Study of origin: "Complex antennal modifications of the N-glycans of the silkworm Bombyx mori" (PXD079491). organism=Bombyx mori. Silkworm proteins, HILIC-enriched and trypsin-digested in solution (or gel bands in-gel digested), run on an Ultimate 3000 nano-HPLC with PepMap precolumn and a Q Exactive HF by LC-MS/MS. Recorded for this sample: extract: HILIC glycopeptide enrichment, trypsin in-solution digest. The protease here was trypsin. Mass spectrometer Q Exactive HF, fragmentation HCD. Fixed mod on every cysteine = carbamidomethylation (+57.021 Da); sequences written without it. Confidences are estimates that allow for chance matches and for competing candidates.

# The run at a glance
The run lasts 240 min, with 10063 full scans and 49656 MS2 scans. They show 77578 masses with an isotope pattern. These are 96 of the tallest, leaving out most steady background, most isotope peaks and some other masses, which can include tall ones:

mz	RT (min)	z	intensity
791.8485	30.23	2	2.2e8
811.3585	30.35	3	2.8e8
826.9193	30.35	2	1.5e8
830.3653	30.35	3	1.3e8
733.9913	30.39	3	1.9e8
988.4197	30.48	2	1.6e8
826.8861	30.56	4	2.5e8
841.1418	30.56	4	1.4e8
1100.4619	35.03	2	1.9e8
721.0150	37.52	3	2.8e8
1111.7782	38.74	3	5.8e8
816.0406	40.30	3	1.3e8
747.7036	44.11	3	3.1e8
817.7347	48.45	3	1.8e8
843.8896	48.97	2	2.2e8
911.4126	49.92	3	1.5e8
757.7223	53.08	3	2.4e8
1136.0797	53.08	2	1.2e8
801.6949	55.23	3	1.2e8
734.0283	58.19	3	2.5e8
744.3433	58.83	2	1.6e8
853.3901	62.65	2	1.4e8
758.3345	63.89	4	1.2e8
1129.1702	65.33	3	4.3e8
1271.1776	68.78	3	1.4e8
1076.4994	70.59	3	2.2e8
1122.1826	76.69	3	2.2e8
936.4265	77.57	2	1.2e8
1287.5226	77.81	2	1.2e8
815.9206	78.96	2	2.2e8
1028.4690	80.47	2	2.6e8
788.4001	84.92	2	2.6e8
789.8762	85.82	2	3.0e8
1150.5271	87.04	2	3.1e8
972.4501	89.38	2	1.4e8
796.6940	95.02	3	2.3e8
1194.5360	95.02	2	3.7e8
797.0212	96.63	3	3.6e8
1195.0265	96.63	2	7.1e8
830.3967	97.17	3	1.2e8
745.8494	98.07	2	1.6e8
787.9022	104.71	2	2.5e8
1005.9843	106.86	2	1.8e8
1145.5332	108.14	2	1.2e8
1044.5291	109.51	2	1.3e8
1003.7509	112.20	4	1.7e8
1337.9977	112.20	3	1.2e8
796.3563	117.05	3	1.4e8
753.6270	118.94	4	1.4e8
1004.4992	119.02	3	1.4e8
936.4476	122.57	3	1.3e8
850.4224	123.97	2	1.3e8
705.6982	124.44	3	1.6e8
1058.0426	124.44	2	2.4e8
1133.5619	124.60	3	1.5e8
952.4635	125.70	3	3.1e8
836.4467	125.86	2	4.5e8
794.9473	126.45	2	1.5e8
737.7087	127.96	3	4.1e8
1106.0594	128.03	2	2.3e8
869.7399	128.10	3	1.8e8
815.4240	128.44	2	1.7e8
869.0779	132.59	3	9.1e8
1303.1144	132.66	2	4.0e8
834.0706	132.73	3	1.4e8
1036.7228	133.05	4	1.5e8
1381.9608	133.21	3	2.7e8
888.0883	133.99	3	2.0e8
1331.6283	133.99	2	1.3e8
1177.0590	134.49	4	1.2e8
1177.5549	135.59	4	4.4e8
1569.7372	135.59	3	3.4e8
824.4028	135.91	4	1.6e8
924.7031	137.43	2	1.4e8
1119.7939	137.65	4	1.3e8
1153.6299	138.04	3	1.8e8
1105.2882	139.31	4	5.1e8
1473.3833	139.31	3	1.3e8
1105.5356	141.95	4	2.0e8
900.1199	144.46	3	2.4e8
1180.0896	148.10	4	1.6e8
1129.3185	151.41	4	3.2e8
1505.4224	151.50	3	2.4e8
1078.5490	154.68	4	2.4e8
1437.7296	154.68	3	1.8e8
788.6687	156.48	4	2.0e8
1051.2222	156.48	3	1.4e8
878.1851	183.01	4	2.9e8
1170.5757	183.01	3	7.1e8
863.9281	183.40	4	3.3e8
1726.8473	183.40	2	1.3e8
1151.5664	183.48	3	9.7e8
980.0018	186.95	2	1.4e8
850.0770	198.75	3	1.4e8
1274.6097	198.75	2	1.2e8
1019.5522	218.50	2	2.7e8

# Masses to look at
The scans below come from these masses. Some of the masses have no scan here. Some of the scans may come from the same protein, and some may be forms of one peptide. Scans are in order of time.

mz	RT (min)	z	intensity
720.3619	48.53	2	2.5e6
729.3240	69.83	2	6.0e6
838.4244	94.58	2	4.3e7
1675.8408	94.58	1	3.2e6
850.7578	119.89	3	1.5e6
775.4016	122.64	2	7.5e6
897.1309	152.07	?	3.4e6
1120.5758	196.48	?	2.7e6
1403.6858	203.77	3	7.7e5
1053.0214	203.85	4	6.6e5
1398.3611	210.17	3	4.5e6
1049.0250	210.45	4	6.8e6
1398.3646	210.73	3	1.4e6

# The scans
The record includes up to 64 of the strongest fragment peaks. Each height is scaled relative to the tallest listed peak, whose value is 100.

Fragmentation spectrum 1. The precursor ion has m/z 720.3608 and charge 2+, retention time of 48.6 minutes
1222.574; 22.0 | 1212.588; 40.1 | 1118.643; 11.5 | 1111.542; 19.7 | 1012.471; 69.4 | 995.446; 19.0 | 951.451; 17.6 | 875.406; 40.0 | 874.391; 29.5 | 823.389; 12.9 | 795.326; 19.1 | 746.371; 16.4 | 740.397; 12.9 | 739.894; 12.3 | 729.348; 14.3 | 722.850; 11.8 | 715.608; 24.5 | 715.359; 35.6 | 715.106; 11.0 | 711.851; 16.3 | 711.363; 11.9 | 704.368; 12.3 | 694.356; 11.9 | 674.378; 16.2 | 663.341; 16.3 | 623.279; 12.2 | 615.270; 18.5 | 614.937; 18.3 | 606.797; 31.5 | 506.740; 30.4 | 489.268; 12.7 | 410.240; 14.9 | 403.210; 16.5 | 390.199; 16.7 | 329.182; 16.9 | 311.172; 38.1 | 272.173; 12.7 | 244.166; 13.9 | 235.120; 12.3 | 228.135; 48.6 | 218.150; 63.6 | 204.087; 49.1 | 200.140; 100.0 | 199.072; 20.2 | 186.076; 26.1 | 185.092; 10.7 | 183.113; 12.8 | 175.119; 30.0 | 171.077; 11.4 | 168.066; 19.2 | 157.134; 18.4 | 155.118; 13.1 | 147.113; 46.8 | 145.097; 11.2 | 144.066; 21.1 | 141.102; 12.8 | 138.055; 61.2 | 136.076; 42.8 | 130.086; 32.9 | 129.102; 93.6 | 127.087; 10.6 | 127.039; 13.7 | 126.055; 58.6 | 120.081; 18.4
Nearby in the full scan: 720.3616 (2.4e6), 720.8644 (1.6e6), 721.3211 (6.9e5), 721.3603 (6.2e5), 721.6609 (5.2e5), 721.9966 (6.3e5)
Interpreted peaks: y1 +K (147.113), y2 +A (218.150), y4 +GD (390.199), y5 +V (489.268), y7 +QE (746.371), y8 +E (875.406), y9 +H (1012.471), y9²⁺ (506.740), y10 +V (1111.542), y11 +T (1212.588), y11²⁺ (606.797), y12²⁺ +I (663.341), b2 +NI (228.135), b3 +T (329.182), b6 +VHE (694.356), b8 +QE (951.451), b11 +VGD (1222.574), y1-H2O (129.102), y1-NH3 (130.086), y7-NH3 (729.348), y9-NH3 (995.446), b3-H2O (311.172), b4-H2O (410.240), a2 (200.140), precursor-H2O²⁺ (711.363), precursor-NH3²⁺ (711.851)
ID: NITVHEQEVGDAK
Confidence: confident
Close rivals: none in contention
Source protein: Filamin-A (A0A8R2R6K0)

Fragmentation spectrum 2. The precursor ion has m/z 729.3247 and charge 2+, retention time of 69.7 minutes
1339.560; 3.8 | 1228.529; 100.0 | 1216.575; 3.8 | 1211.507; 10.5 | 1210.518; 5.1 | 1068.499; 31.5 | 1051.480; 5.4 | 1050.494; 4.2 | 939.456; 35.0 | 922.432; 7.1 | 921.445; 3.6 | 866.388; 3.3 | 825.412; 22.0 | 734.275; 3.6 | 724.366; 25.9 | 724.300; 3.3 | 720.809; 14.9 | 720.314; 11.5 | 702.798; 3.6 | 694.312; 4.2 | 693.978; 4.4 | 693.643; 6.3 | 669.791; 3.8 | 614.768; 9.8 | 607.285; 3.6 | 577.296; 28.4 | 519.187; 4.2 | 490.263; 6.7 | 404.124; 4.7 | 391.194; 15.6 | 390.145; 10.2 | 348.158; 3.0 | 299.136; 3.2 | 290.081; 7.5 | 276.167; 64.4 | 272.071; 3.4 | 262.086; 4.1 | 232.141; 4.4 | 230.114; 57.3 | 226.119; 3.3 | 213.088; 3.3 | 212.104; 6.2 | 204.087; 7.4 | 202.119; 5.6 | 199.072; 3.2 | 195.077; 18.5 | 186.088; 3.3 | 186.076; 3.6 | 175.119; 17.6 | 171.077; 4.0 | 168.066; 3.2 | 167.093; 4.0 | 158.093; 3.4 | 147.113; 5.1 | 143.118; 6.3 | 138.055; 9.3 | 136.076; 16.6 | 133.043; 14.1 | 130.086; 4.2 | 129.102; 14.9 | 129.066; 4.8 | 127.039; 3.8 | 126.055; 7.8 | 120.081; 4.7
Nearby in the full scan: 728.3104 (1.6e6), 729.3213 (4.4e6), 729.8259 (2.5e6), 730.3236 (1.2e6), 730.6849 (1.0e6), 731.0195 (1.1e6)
Interpreted peaks: y1 +R (175.119), y2 +T (276.167), y3 +D (391.194), y4 +V (490.263), y5 +S (577.296), y6 +F (724.366), y7 +T (825.412), y8 +N (939.456), y9 +E (1068.499), y10 +C (1228.529), y10²⁺ (614.768), b2 +TQ (230.114), b3 +C (390.145), b4 +E (519.187), b6 +NT (734.275), y1-NH3 (158.093), y8-H2O (921.445), y8-NH3 (922.432), y9-H2O (1050.494), y9-NH3 (1051.480), y10-H2O (1210.518), y10-NH3 (1211.507), y11-NH3 (1339.560), y11-H2O²⁺ (669.791), b2-H2O (212.104), b2-NH3 (213.088), a2 (202.119), precursor-H2O²⁺ (720.314), precursor-NH3²⁺ (720.809), internal CE-CO (262.086), internal CE-H2O (272.071), internal CE (290.081), internal CEN (404.124), F immonium (120.081), C(cam) immonium (133.043)
ID: TQCENTFSVDTR
Confidence: confident
Close rivals: none in contention
Source protein: Filamin-A (A0A8R2R6K0)

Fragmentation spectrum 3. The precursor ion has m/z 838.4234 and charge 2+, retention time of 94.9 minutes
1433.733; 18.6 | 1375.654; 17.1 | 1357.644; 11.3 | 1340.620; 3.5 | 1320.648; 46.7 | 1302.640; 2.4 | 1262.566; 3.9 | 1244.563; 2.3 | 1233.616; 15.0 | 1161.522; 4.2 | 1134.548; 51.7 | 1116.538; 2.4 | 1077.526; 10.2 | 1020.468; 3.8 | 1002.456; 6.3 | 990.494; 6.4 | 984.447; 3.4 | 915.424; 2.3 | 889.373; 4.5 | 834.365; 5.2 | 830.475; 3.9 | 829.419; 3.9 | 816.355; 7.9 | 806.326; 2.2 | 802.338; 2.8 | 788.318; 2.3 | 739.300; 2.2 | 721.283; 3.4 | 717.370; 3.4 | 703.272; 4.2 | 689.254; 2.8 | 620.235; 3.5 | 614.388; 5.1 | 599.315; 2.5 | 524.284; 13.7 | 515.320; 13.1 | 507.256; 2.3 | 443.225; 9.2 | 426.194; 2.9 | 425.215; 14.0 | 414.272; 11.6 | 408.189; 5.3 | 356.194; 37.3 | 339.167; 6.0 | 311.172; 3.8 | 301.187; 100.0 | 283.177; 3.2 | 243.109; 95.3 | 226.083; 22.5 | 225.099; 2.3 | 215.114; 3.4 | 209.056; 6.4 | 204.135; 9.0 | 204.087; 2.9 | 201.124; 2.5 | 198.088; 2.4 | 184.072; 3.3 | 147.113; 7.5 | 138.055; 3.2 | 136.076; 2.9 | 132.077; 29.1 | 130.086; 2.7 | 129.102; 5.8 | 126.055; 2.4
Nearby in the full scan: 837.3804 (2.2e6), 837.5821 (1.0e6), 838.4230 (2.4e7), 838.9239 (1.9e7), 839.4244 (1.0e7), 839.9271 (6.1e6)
Interpreted peaks: y1 +K (147.113), y2 +G (204.135), y3 +P (301.187), y4 +L (414.272), y5 +T (515.320), y6 +V (614.388), y9 +CSE (990.494), y10 +S (1077.526), y11 +G (1134.548), y12 +V (1233.616), y13 +S (1320.648), y14 +I (1433.733), y14²⁺ (717.370), b2 +NQ (243.109), b3 +I (356.194), b4 +S (443.225), b6 +VG (599.315), b11 (1161.522), b12 +T (1262.566), b13 +L (1375.654), y1-H2O (129.102), y1-NH3 (130.086), y3-H2O (283.177), y11-H2O (1116.538), y13-H2O (1302.640), b2-H2O (225.099), b2-NH3 (226.083), b3-NH3 (339.167), b4-H2O (425.215), b5-H2O (524.284), b12-H2O (1244.563), b13-H2O (1357.644), a2 (215.114), precursor-H2O²⁺ (829.419), internal IS (201.124)
ID: NQISVGSCSEVTLPGK
Confidence: confident
Close rivals: none in contention
Source protein: Filamin-A (A0A8R2R6K0)

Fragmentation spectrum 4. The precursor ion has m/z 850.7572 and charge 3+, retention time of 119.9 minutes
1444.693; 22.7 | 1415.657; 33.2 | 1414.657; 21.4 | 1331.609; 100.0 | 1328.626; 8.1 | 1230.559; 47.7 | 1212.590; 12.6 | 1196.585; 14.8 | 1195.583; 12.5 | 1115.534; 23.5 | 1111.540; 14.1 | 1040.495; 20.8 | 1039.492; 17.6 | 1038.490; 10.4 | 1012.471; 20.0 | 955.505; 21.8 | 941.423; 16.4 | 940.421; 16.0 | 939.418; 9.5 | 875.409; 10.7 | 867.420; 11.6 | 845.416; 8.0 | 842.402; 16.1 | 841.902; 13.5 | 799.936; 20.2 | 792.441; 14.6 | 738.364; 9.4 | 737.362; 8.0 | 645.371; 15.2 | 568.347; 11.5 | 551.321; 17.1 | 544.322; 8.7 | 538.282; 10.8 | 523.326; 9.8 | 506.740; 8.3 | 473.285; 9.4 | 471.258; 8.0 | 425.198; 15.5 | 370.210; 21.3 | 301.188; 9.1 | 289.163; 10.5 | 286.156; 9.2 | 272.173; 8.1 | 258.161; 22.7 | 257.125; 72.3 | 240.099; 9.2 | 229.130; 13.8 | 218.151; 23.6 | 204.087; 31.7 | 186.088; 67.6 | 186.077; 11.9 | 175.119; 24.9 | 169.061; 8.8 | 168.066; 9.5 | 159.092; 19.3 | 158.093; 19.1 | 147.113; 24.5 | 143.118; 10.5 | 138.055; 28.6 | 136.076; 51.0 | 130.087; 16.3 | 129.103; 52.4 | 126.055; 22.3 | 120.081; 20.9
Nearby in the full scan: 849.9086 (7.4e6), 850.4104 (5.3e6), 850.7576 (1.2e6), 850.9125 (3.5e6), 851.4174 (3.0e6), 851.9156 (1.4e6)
Relative to scan 1, this peptide measures about 1110.54 Da heavier. The peaks in common include scan 1's y1, y2, y8, y9, y9²⁺ and y11.
Interpreted peaks: y1 +K (147.113), y2 +A (218.151), y8 (875.409), y9 +H (1012.471), y9²⁺ (506.740), y11 +TV (1212.590), b4 (425.198), b5 +I (538.282), b8 +QNS (867.420), b10 +PF (1111.540), y1-H2O (129.103), y1-NH3 (130.087), y5-H2O (471.258), F immonium (120.081)
ID: MGVHIQNSPFNITVHEQEVGDAK
Confidence: fairly confident
Close rivals: none in contention
Source protein: Filamin-A (A0A8R2R6K0)

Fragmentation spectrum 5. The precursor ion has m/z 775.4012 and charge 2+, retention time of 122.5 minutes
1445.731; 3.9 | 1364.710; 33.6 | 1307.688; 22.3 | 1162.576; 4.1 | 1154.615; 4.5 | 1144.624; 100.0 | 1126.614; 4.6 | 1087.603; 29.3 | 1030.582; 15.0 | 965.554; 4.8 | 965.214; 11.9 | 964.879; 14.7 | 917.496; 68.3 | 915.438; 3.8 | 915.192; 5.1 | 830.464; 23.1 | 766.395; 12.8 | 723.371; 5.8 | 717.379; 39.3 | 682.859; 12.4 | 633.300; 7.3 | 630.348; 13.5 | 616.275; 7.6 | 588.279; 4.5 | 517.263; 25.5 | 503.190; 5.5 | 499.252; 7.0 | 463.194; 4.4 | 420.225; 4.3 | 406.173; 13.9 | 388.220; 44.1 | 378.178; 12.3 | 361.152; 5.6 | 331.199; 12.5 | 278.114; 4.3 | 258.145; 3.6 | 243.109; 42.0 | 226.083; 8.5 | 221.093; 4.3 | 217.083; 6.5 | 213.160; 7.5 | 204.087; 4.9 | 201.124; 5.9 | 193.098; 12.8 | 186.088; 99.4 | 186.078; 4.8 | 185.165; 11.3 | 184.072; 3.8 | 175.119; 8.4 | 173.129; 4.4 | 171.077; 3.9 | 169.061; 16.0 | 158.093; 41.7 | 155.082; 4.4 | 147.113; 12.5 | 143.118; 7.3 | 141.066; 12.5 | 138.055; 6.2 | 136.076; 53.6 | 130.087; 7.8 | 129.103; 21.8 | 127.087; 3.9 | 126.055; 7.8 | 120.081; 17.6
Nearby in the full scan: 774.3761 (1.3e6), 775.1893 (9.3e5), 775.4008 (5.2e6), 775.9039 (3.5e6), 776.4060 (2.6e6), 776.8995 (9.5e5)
Interpreted peaks: y1 +K (147.113), y3 +PS (331.199), y4 +G (388.220), y5 +E (517.263), y6 +I (630.348), y7 +S (717.379), y8 +L (830.464), y9 +S (917.496), y10 +L (1030.582), y11 +G (1087.603), y12 +G (1144.624), y13 +Y (1307.688), y14 +G (1364.710), y14²⁺ (682.859), b2 +NA (186.088), b3 +G (243.109), b4 +Y (406.173), b5 +G (463.194), b7 +GL (633.300), b12 (1162.576), y1-H2O (129.103), y1-NH3 (130.087), y5-H2O (499.252), y12-H2O (1126.614), b2-NH3 (169.061), b3-NH3 (226.083), b6-NH3 (503.190), b7-NH3 (616.275), a2 (158.093), a4 (378.178), precursor-H2O²⁺ (766.395), internal GP-CO (127.087), internal GP (155.082), internal LS-CO (173.129), internal GY-CO (193.098), internal LS (201.124), internal GY (221.093), internal GLS (258.145), internal GYG (278.114), Y immonium (136.076)
ID: NAGYGGLSLSIEGPSK
Confidence: confident
Close rivals: none in contention
Source protein: Filamin-A (A0A8R2R6K0)

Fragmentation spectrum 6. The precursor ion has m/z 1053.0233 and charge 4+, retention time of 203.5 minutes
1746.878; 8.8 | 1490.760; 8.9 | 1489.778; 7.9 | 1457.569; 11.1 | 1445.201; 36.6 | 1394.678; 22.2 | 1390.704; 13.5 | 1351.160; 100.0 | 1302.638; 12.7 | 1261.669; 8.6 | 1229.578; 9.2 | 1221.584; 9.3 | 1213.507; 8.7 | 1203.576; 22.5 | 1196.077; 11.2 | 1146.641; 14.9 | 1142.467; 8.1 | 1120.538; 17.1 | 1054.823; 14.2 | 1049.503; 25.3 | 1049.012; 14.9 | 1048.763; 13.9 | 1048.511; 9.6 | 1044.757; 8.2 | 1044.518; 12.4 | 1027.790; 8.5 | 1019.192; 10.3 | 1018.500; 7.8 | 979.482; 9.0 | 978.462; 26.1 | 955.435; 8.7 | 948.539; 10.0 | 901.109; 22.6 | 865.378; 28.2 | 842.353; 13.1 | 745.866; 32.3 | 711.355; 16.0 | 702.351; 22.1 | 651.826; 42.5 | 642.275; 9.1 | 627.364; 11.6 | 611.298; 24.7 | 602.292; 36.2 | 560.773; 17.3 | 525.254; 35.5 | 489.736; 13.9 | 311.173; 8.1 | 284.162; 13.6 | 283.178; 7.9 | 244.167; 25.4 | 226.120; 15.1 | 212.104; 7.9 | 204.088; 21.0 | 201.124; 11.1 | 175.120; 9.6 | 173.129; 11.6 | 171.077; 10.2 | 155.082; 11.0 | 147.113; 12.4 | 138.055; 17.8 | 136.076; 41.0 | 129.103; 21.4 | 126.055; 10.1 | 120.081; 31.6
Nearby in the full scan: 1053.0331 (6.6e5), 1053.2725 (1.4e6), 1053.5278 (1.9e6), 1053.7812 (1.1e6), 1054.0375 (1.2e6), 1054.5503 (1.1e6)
Interpreted peaks: y1 +K (147.113), y2 +P (244.167), y5 +HFV (627.364), y10 (1146.641), y11 +D (1261.669), y12 +E (1390.704), y13 +V (1489.778), y15 +QE (1746.878), y21²⁺ (1196.077), y24²⁺ +GGV (1302.638), y25²⁺ +P (1351.160), y25³⁺ (901.109), y26²⁺ +S (1394.678), y27²⁺ +T (1445.201), b8 (865.378), b9 +L (978.462), b10 +A (1049.503), b11 +A (1120.538), b12 +T (1221.584), y1-H2O (129.103), b12-H2O (1203.576), precursor-H2O⁴⁺ (1048.511), precursor-NH3⁴⁺ (1048.763), internal PG (155.082), internal TV-CO (173.129), internal TV (201.124), internal PGG (212.104), internal PGGV (311.173), F immonium (120.081), Y immonium (136.076), precursor-NH3⁴⁺ M+1 (1049.012)
ID: M[+15.9949]PGITSFDLAATVTSPGGVSEDAEIQEVEDGLYSVHFVPK
Confidence: fairly confident
Close rivals: none in contention
Source protein: Filamin-A (A0A8R2R6K0)

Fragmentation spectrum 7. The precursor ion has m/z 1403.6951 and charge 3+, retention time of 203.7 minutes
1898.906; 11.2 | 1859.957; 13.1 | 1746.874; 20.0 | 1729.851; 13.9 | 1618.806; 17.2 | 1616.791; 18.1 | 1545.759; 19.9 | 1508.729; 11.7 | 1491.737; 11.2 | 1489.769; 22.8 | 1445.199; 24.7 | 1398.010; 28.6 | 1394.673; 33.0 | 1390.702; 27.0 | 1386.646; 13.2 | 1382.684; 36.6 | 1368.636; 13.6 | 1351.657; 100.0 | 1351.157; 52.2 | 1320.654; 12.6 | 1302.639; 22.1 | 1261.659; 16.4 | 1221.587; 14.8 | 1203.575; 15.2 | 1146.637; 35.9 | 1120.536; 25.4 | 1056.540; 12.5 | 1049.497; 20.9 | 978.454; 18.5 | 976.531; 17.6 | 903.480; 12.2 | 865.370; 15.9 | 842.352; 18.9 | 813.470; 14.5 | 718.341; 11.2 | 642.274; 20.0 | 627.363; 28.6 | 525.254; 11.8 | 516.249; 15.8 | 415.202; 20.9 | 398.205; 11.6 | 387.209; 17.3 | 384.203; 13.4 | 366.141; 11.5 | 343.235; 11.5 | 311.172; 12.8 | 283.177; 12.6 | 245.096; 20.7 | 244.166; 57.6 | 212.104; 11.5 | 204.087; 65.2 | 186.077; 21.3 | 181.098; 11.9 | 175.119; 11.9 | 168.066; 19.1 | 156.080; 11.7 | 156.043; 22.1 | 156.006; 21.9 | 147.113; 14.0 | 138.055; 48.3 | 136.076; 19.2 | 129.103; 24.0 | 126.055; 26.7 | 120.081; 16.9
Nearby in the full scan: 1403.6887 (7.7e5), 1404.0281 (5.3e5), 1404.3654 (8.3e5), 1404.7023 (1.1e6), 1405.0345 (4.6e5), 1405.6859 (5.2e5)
The same neutral mass as scan 6, at another charge and at about the same time. The peaks in common include scan 6's y11, y12, y13, y15, y24²⁺, y25²⁺, y26²⁺ and y27²⁺.
Interpreted peaks: y1 +K (147.113), y2 +P (244.166), y3 +V (343.235), y5 +HF (627.363), y7 +SV (813.470), y8 +Y (976.531), y10 +GL (1146.637), y11 +D (1261.659), y12 +E (1390.702), y13 +V (1489.769), y14 +E (1618.806), y15 +Q (1746.874), y16 +I (1859.957), y24²⁺ (1302.639), y25²⁺ +P (1351.157), y26²⁺ +S (1394.673), y27²⁺ +T (1445.199), b2 +M[+15.9949]P (245.096), b4 +GI (415.202), b5 +T (516.249), b8 +SFD (865.370), b9 +L (978.454), b10 +A (1049.497), b11 +A (1120.536), b12 +T (1221.587), b13 +V (1320.654), b15 +TS (1508.729), y1-H2O (129.103), y15-NH3 (1729.851), b2-CH4SO (181.098), b11-CH4SO (1056.540), b12-H2O (1203.575), a4 (387.209), precursor-NH3³⁺ (1398.010), internal PGG (212.104), internal PGGV (311.172), internal VHF (384.203), internal PGGVS (398.205), F immonium (120.081), Y immonium (136.076), y25²⁺ M+1 (1351.657)
ID: M[+15.9949]PGITSFDLAATVTSPGGVSEDAEIQEVEDGLYSVHFVPK
Confidence: confident
Close rivals: none in contention
Source protein: Filamin-A (A0A8R2R6K0)

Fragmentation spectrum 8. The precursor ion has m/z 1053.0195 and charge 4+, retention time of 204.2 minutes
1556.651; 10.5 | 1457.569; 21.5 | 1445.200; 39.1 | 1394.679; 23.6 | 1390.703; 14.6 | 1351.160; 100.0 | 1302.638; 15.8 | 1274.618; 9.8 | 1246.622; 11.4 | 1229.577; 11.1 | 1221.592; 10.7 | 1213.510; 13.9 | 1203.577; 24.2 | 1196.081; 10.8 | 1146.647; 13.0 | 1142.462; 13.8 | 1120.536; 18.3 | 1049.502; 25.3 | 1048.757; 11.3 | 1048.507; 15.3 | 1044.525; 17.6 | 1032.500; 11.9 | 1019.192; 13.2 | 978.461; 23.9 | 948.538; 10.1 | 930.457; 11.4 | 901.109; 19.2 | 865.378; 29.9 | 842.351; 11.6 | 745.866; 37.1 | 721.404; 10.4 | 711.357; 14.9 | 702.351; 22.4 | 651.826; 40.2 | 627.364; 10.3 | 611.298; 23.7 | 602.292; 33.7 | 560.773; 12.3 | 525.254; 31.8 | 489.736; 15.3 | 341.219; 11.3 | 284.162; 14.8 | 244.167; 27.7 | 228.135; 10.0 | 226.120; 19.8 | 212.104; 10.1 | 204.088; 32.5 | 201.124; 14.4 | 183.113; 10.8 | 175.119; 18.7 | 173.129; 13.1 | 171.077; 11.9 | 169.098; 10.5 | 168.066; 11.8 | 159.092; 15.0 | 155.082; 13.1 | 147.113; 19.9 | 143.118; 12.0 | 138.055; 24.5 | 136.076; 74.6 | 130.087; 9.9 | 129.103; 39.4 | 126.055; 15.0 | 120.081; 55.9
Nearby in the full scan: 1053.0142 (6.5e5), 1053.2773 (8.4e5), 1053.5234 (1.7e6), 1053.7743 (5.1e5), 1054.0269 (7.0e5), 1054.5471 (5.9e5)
Same neutral mass as scan 7, at another charge and at about the same time. The peaks in common include that scan's y2, y5, y10, y12, y24²⁺, y25²⁺, y26²⁺ and y27²⁺.
Interpreted peaks: y1 +K (147.113), y2 +P (244.167), y5 +HFV (627.364), y10 (1146.647), y12 +ED (1390.703), y21²⁺ (1196.081), y24²⁺ +GGV (1302.638), y25²⁺ +P (1351.160), y25³⁺ (901.109), y26²⁺ +S (1394.679), y27²⁺ +T (1445.200), b8 (865.378), b9 +L (978.461), b10 +A (1049.502), b11 +A (1120.536), b12 +T (1221.592), y1-H2O (129.103), y1-NH3 (130.087), b12-H2O (1203.577), precursor-H2O⁴⁺ (1048.507), precursor-NH3⁴⁺ (1048.757), internal PG (155.082), internal TV-CO (173.129), internal TV-H2O (183.113), internal TV (201.124), internal PGG (212.104), F immonium (120.081), Y immonium (136.076)
ID: M[+15.9949]PGITSFDLAATVTSPGGVSEDAEIQEVEDGLYSVHFVPK
Confidence: fairly confident
Close rivals: none in contention
Source protein: Filamin-A (A0A8R2R6K0)

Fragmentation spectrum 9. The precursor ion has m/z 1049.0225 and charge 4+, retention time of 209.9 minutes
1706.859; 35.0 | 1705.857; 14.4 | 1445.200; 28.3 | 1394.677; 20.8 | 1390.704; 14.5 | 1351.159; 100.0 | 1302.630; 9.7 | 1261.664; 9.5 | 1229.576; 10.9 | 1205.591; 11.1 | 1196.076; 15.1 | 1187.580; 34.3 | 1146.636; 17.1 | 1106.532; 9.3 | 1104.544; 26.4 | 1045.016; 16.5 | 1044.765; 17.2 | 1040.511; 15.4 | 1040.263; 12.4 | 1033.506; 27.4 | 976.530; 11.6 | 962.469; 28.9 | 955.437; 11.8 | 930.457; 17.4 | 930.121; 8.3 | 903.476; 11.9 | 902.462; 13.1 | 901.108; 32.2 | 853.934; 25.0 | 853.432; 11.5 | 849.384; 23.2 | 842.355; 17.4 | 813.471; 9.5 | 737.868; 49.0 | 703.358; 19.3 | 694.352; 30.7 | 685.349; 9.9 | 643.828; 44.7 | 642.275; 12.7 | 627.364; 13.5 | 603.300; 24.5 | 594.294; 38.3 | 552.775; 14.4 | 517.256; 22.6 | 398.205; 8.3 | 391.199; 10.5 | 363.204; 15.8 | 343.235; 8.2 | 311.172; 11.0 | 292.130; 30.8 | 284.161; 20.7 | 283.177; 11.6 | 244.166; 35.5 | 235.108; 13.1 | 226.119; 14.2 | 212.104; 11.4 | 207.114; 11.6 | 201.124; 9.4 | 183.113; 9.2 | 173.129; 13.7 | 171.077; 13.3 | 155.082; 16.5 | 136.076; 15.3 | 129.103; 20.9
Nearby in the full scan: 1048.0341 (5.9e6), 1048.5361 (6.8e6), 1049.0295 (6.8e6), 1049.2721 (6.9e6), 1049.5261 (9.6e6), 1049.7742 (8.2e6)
Against scan 8, this peptide measures about 15.99 Da lighter. Recurring here: scan 8's y10, y12, y21²⁺, y24²⁺, y25²⁺, y25³⁺, y26²⁺ and y27²⁺. Shifted by that mass: that scan's b8 to 849.384, b9 to 962.469, b10 to 1033.506, b11 to 1104.544, b12 to 1205.591.
Interpreted peaks: y2 +PK (244.166), y3 +V (343.235), y5 +HF (627.364), y7 +SV (813.471), y8 +Y (976.530), y10 +GL (1146.636), y11 +D (1261.664), y12 +E (1390.704), y21²⁺ (1196.076), y24²⁺ +GGV (1302.630), y25²⁺ +P (1351.159), y25³⁺ (901.108), y26²⁺ +S (1394.677), y26³⁺ (930.121), y27²⁺ +T (1445.200), b8 (849.384), b9 +L (962.469), b10 +A (1033.506), b11 +A (1104.544), b12 +T (1205.591), y1-H2O (129.103), b12-H2O (1187.580), precursor-NH3⁴⁺ (1044.765), internal PG (155.082), internal TV-CO (173.129), internal TV-H2O (183.113), internal TV (201.124), internal SF-CO (207.114), internal PGG (212.104), internal SF (235.108), internal PGGV (311.172), internal PGGVS (398.205), Y immonium (136.076), y26³⁺ M+1 (930.457), precursor-NH3⁴⁺ M+1 (1045.016)
ID: MPGITSFDLAATVTSPGGVSEDAEIQEVEDGLYSVHFVPK
Confidence: fairly confident
Close rivals: none in contention
Source protein: Filamin-A (A0A8R2R6K0)

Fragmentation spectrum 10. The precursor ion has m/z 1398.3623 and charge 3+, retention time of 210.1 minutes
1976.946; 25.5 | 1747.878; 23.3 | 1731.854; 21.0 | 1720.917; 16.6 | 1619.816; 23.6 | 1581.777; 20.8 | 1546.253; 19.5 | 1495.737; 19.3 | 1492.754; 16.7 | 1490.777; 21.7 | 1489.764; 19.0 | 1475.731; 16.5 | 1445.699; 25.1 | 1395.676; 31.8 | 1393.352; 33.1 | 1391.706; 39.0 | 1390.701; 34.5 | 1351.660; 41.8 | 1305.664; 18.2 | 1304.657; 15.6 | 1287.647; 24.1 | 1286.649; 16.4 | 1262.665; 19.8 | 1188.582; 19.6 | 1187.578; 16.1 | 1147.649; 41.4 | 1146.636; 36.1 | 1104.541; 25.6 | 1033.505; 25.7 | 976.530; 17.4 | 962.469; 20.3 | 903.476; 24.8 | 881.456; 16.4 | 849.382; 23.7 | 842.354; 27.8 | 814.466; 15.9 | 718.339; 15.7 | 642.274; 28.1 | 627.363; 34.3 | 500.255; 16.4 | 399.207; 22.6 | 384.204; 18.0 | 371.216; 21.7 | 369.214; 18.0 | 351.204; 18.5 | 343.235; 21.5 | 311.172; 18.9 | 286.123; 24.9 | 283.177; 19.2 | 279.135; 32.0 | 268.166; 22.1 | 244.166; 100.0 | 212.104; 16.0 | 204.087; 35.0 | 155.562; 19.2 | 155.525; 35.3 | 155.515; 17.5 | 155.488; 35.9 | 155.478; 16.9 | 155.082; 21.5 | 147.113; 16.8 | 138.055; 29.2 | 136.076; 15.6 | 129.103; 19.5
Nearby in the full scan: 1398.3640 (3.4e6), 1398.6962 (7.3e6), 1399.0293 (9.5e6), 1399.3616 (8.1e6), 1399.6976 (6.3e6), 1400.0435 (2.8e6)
Same neutral mass as scan 9, at another charge and at about the same time. The peaks in common include scan 9's b10, b11, y2, y3, y5, y8, y10 and y12.
Interpreted peaks: y1 +K (147.113), y2 +P (244.166), y3 +V (343.235), y5 +HF (627.363), y8 +YSV (976.530), y10 +GL (1146.636), y12 +ED (1390.701), y13 +V (1489.764), b3 +MPG (286.123), b4 +I (399.207), b5 +T (500.255), b8 +SFD (849.382), b9 +L (962.469), b10 +A (1033.505), b11 +A (1104.541), b13 +TV (1304.657), y1-H2O (129.103), b12-H2O (1187.578), b13-H2O (1286.649), internal PGG (212.104), internal PGI (268.166), internal PGGV (311.172), internal PGIT (369.214), internal VHF (384.204), Y immonium (136.076), y10 M+1 (1147.649), b12-H2O M+1 (1188.582), b13-H2O M+1 (1287.647), b13 M+1 (1305.664), y12 M+1 (1391.706), y13 M+1 (1490.777)
ID: MPGITSFDLAATVTSPGGVSEDAEIQEVEDGLYSVHFVPK
Confidence: fairly confident
Close rivals: none in contention
Source protein: Filamin-A (A0A8R2R6K0)

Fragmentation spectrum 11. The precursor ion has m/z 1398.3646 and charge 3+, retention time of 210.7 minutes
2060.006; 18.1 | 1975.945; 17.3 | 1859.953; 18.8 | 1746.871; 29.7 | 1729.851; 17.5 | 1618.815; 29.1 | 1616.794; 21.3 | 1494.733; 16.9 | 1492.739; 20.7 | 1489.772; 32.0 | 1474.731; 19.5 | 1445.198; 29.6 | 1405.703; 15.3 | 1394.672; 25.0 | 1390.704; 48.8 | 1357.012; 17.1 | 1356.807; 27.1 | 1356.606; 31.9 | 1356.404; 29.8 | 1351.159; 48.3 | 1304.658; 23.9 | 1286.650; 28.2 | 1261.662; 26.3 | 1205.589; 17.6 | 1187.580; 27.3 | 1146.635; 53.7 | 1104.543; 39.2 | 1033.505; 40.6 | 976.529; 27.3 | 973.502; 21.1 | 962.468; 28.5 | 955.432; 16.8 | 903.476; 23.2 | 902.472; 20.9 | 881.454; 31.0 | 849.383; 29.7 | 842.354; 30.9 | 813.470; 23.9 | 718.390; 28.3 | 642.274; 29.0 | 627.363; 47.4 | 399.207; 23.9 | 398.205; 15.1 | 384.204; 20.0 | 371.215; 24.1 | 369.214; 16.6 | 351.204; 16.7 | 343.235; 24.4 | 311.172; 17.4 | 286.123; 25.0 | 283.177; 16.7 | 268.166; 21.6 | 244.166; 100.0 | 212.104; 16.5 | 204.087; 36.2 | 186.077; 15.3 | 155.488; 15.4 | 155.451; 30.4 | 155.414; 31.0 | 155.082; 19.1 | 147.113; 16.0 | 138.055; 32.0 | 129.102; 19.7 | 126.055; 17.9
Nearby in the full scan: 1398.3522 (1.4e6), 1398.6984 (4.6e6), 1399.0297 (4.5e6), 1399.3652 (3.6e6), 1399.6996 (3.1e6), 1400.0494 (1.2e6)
Same precursor as scan 10. Recurring here: that scan's y1, y2, y3, y5, y8, y10, y12 and y13.
Interpreted peaks: y1 +K (147.113), y2 +P (244.166), y3 +V (343.235), y5 +HF (627.363), y7 +SV (813.470), y8 +Y (976.529), y10 +GL (1146.635), y11 +D (1261.662), y12 +E (1390.704), y13 +V (1489.772), y14 +E (1618.815), y15 +Q (1746.871), y16 +I (1859.953), y25²⁺ (1351.159), y26²⁺ +S (1394.672), y27²⁺ +T (1445.198), y28²⁺ +V (1494.733), b3 +MPG (286.123), b4 +I (399.207), b8 (849.383), b9 +L (962.468), b10 +A (1033.505), b11 +A (1104.543), b12 +T (1205.589), b13 +V (1304.658), b14 +T (1405.703), b15 +S (1492.739), y1-H2O (129.102), y15-NH3 (1729.851), b12-H2O (1187.580), b13-H2O (1286.650), b15-H2O (1474.731), a4 (371.215), internal PG (155.082), internal PGG (212.104), internal PGI (268.166), internal PGGV (311.172), internal PGIT (369.214), internal VHF (384.204), internal PGGVS (398.205)
ID: MPGITSFDLAATVTSPGGVSEDAEIQEVEDGLYSVHFVPK
Confidence: confident
Close rivals: none in contention
Source protein: Filamin-A (A0A8R2R6K0)

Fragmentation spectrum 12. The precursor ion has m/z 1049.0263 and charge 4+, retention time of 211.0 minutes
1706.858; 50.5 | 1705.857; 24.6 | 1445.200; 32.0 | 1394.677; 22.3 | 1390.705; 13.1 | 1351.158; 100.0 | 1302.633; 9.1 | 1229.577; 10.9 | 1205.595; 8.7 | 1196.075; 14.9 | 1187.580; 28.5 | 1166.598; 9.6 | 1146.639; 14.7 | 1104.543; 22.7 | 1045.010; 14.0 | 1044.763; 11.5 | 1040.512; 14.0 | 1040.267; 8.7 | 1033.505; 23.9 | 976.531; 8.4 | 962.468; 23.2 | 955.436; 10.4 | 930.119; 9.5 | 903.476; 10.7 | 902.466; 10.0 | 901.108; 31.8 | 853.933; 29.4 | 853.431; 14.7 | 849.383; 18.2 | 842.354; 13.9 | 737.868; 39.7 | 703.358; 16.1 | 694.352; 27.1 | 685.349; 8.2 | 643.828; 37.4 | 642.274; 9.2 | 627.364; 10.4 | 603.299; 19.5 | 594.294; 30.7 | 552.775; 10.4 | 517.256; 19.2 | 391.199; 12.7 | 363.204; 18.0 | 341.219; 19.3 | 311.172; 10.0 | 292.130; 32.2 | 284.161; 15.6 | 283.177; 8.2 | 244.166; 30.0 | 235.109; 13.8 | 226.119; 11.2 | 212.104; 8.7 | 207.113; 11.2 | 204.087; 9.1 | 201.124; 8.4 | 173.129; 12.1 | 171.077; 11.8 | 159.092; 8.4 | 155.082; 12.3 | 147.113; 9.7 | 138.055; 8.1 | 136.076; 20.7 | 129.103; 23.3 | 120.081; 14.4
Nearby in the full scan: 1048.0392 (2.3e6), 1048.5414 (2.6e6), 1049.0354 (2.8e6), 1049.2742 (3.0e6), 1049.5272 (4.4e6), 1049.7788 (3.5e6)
Same neutral mass as scan 11, in a different charge state and at about the same time. Shared peaks include scan 11's y2, y5, y8, y10, y12, y25²⁺, y26²⁺ and y27²⁺.
Interpreted peaks: y1 +K (147.113), y2 +P (244.166), y5 +HFV (627.364), y8 +YSV (976.531), y10 +GL (1146.639), y12 +ED (1390.705), y21²⁺ (1196.075), y24²⁺ +GGV (1302.633), y25²⁺ +P (1351.158), y25³⁺ (901.108), y26²⁺ +S (1394.677), y26³⁺ (930.119), y27²⁺ +T (1445.200), b8 (849.383), b9 +L (962.468), b10 +A (1033.505), b11 +A (1104.543), b12 +T (1205.595), y1-H2O (129.103), b12-H2O (1187.580), precursor-NH3⁴⁺ (1044.763), internal PG (155.082), internal TV-CO (173.129), internal TV (201.124), internal SF-CO (207.113), internal PGG (212.104), internal SF (235.109), internal PGGV (311.172), F immonium (120.081), Y immonium (136.076), precursor-NH3⁴⁺ M+1 (1045.010)
ID: MPGITSFDLAATVTSPGGVSEDAEIQEVEDGLYSVHFVPK
Confidence: fairly confident
Close rivals: none in contention
Source protein: Filamin-A (A0A8R2R6K0)

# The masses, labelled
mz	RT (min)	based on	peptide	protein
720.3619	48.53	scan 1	NITVHEQEVGDAK	Filamin-A (A0A8R2R6K0)
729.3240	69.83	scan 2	TQCENTFSVDTR	Filamin-A (A0A8R2R6K0)
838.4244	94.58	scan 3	NQISVGSCSEVTLPGK	Filamin-A (A0A8R2R6K0)
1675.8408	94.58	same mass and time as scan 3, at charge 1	NQISVGSCSEVTLPGK	Filamin-A (A0A8R2R6K0)
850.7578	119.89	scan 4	MGVHIQNSPFNITVHEQEVGDAK	Filamin-A (A0A8R2R6K0)
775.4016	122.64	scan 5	NAGYGGLSLSIEGPSK	Filamin-A (A0A8R2R6K0)
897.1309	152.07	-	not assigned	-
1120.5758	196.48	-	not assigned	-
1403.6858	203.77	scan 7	M[+15.9949]PGITSFDLAATVTSPGGVSEDAEIQEVEDGLYSVHFVPK	Filamin-A (A0A8R2R6K0)
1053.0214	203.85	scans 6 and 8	M[+15.9949]PGITSFDLAATVTSPGGVSEDAEIQEVEDGLYSVHFVPK	Filamin-A (A0A8R2R6K0)
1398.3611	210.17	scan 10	MPGITSFDLAATVTSPGGVSEDAEIQEVEDGLYSVHFVPK	Filamin-A (A0A8R2R6K0)
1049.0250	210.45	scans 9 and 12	MPGITSFDLAATVTSPGGVSEDAEIQEVEDGLYSVHFVPK	Filamin-A (A0A8R2R6K0)
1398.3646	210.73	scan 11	MPGITSFDLAATVTSPGGVSEDAEIQEVEDGLYSVHFVPK	Filamin-A (A0A8R2R6K0)

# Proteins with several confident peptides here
- Scans 1, 2, 3, 4, 5, 6, 7, 8, 9, 10, 11 and 12: 6 peptides of Filamin-A (A0A8R2R6K0). These scans cover residues 213-228, 280-302, 316-343 and 422-461 of its 899 residues.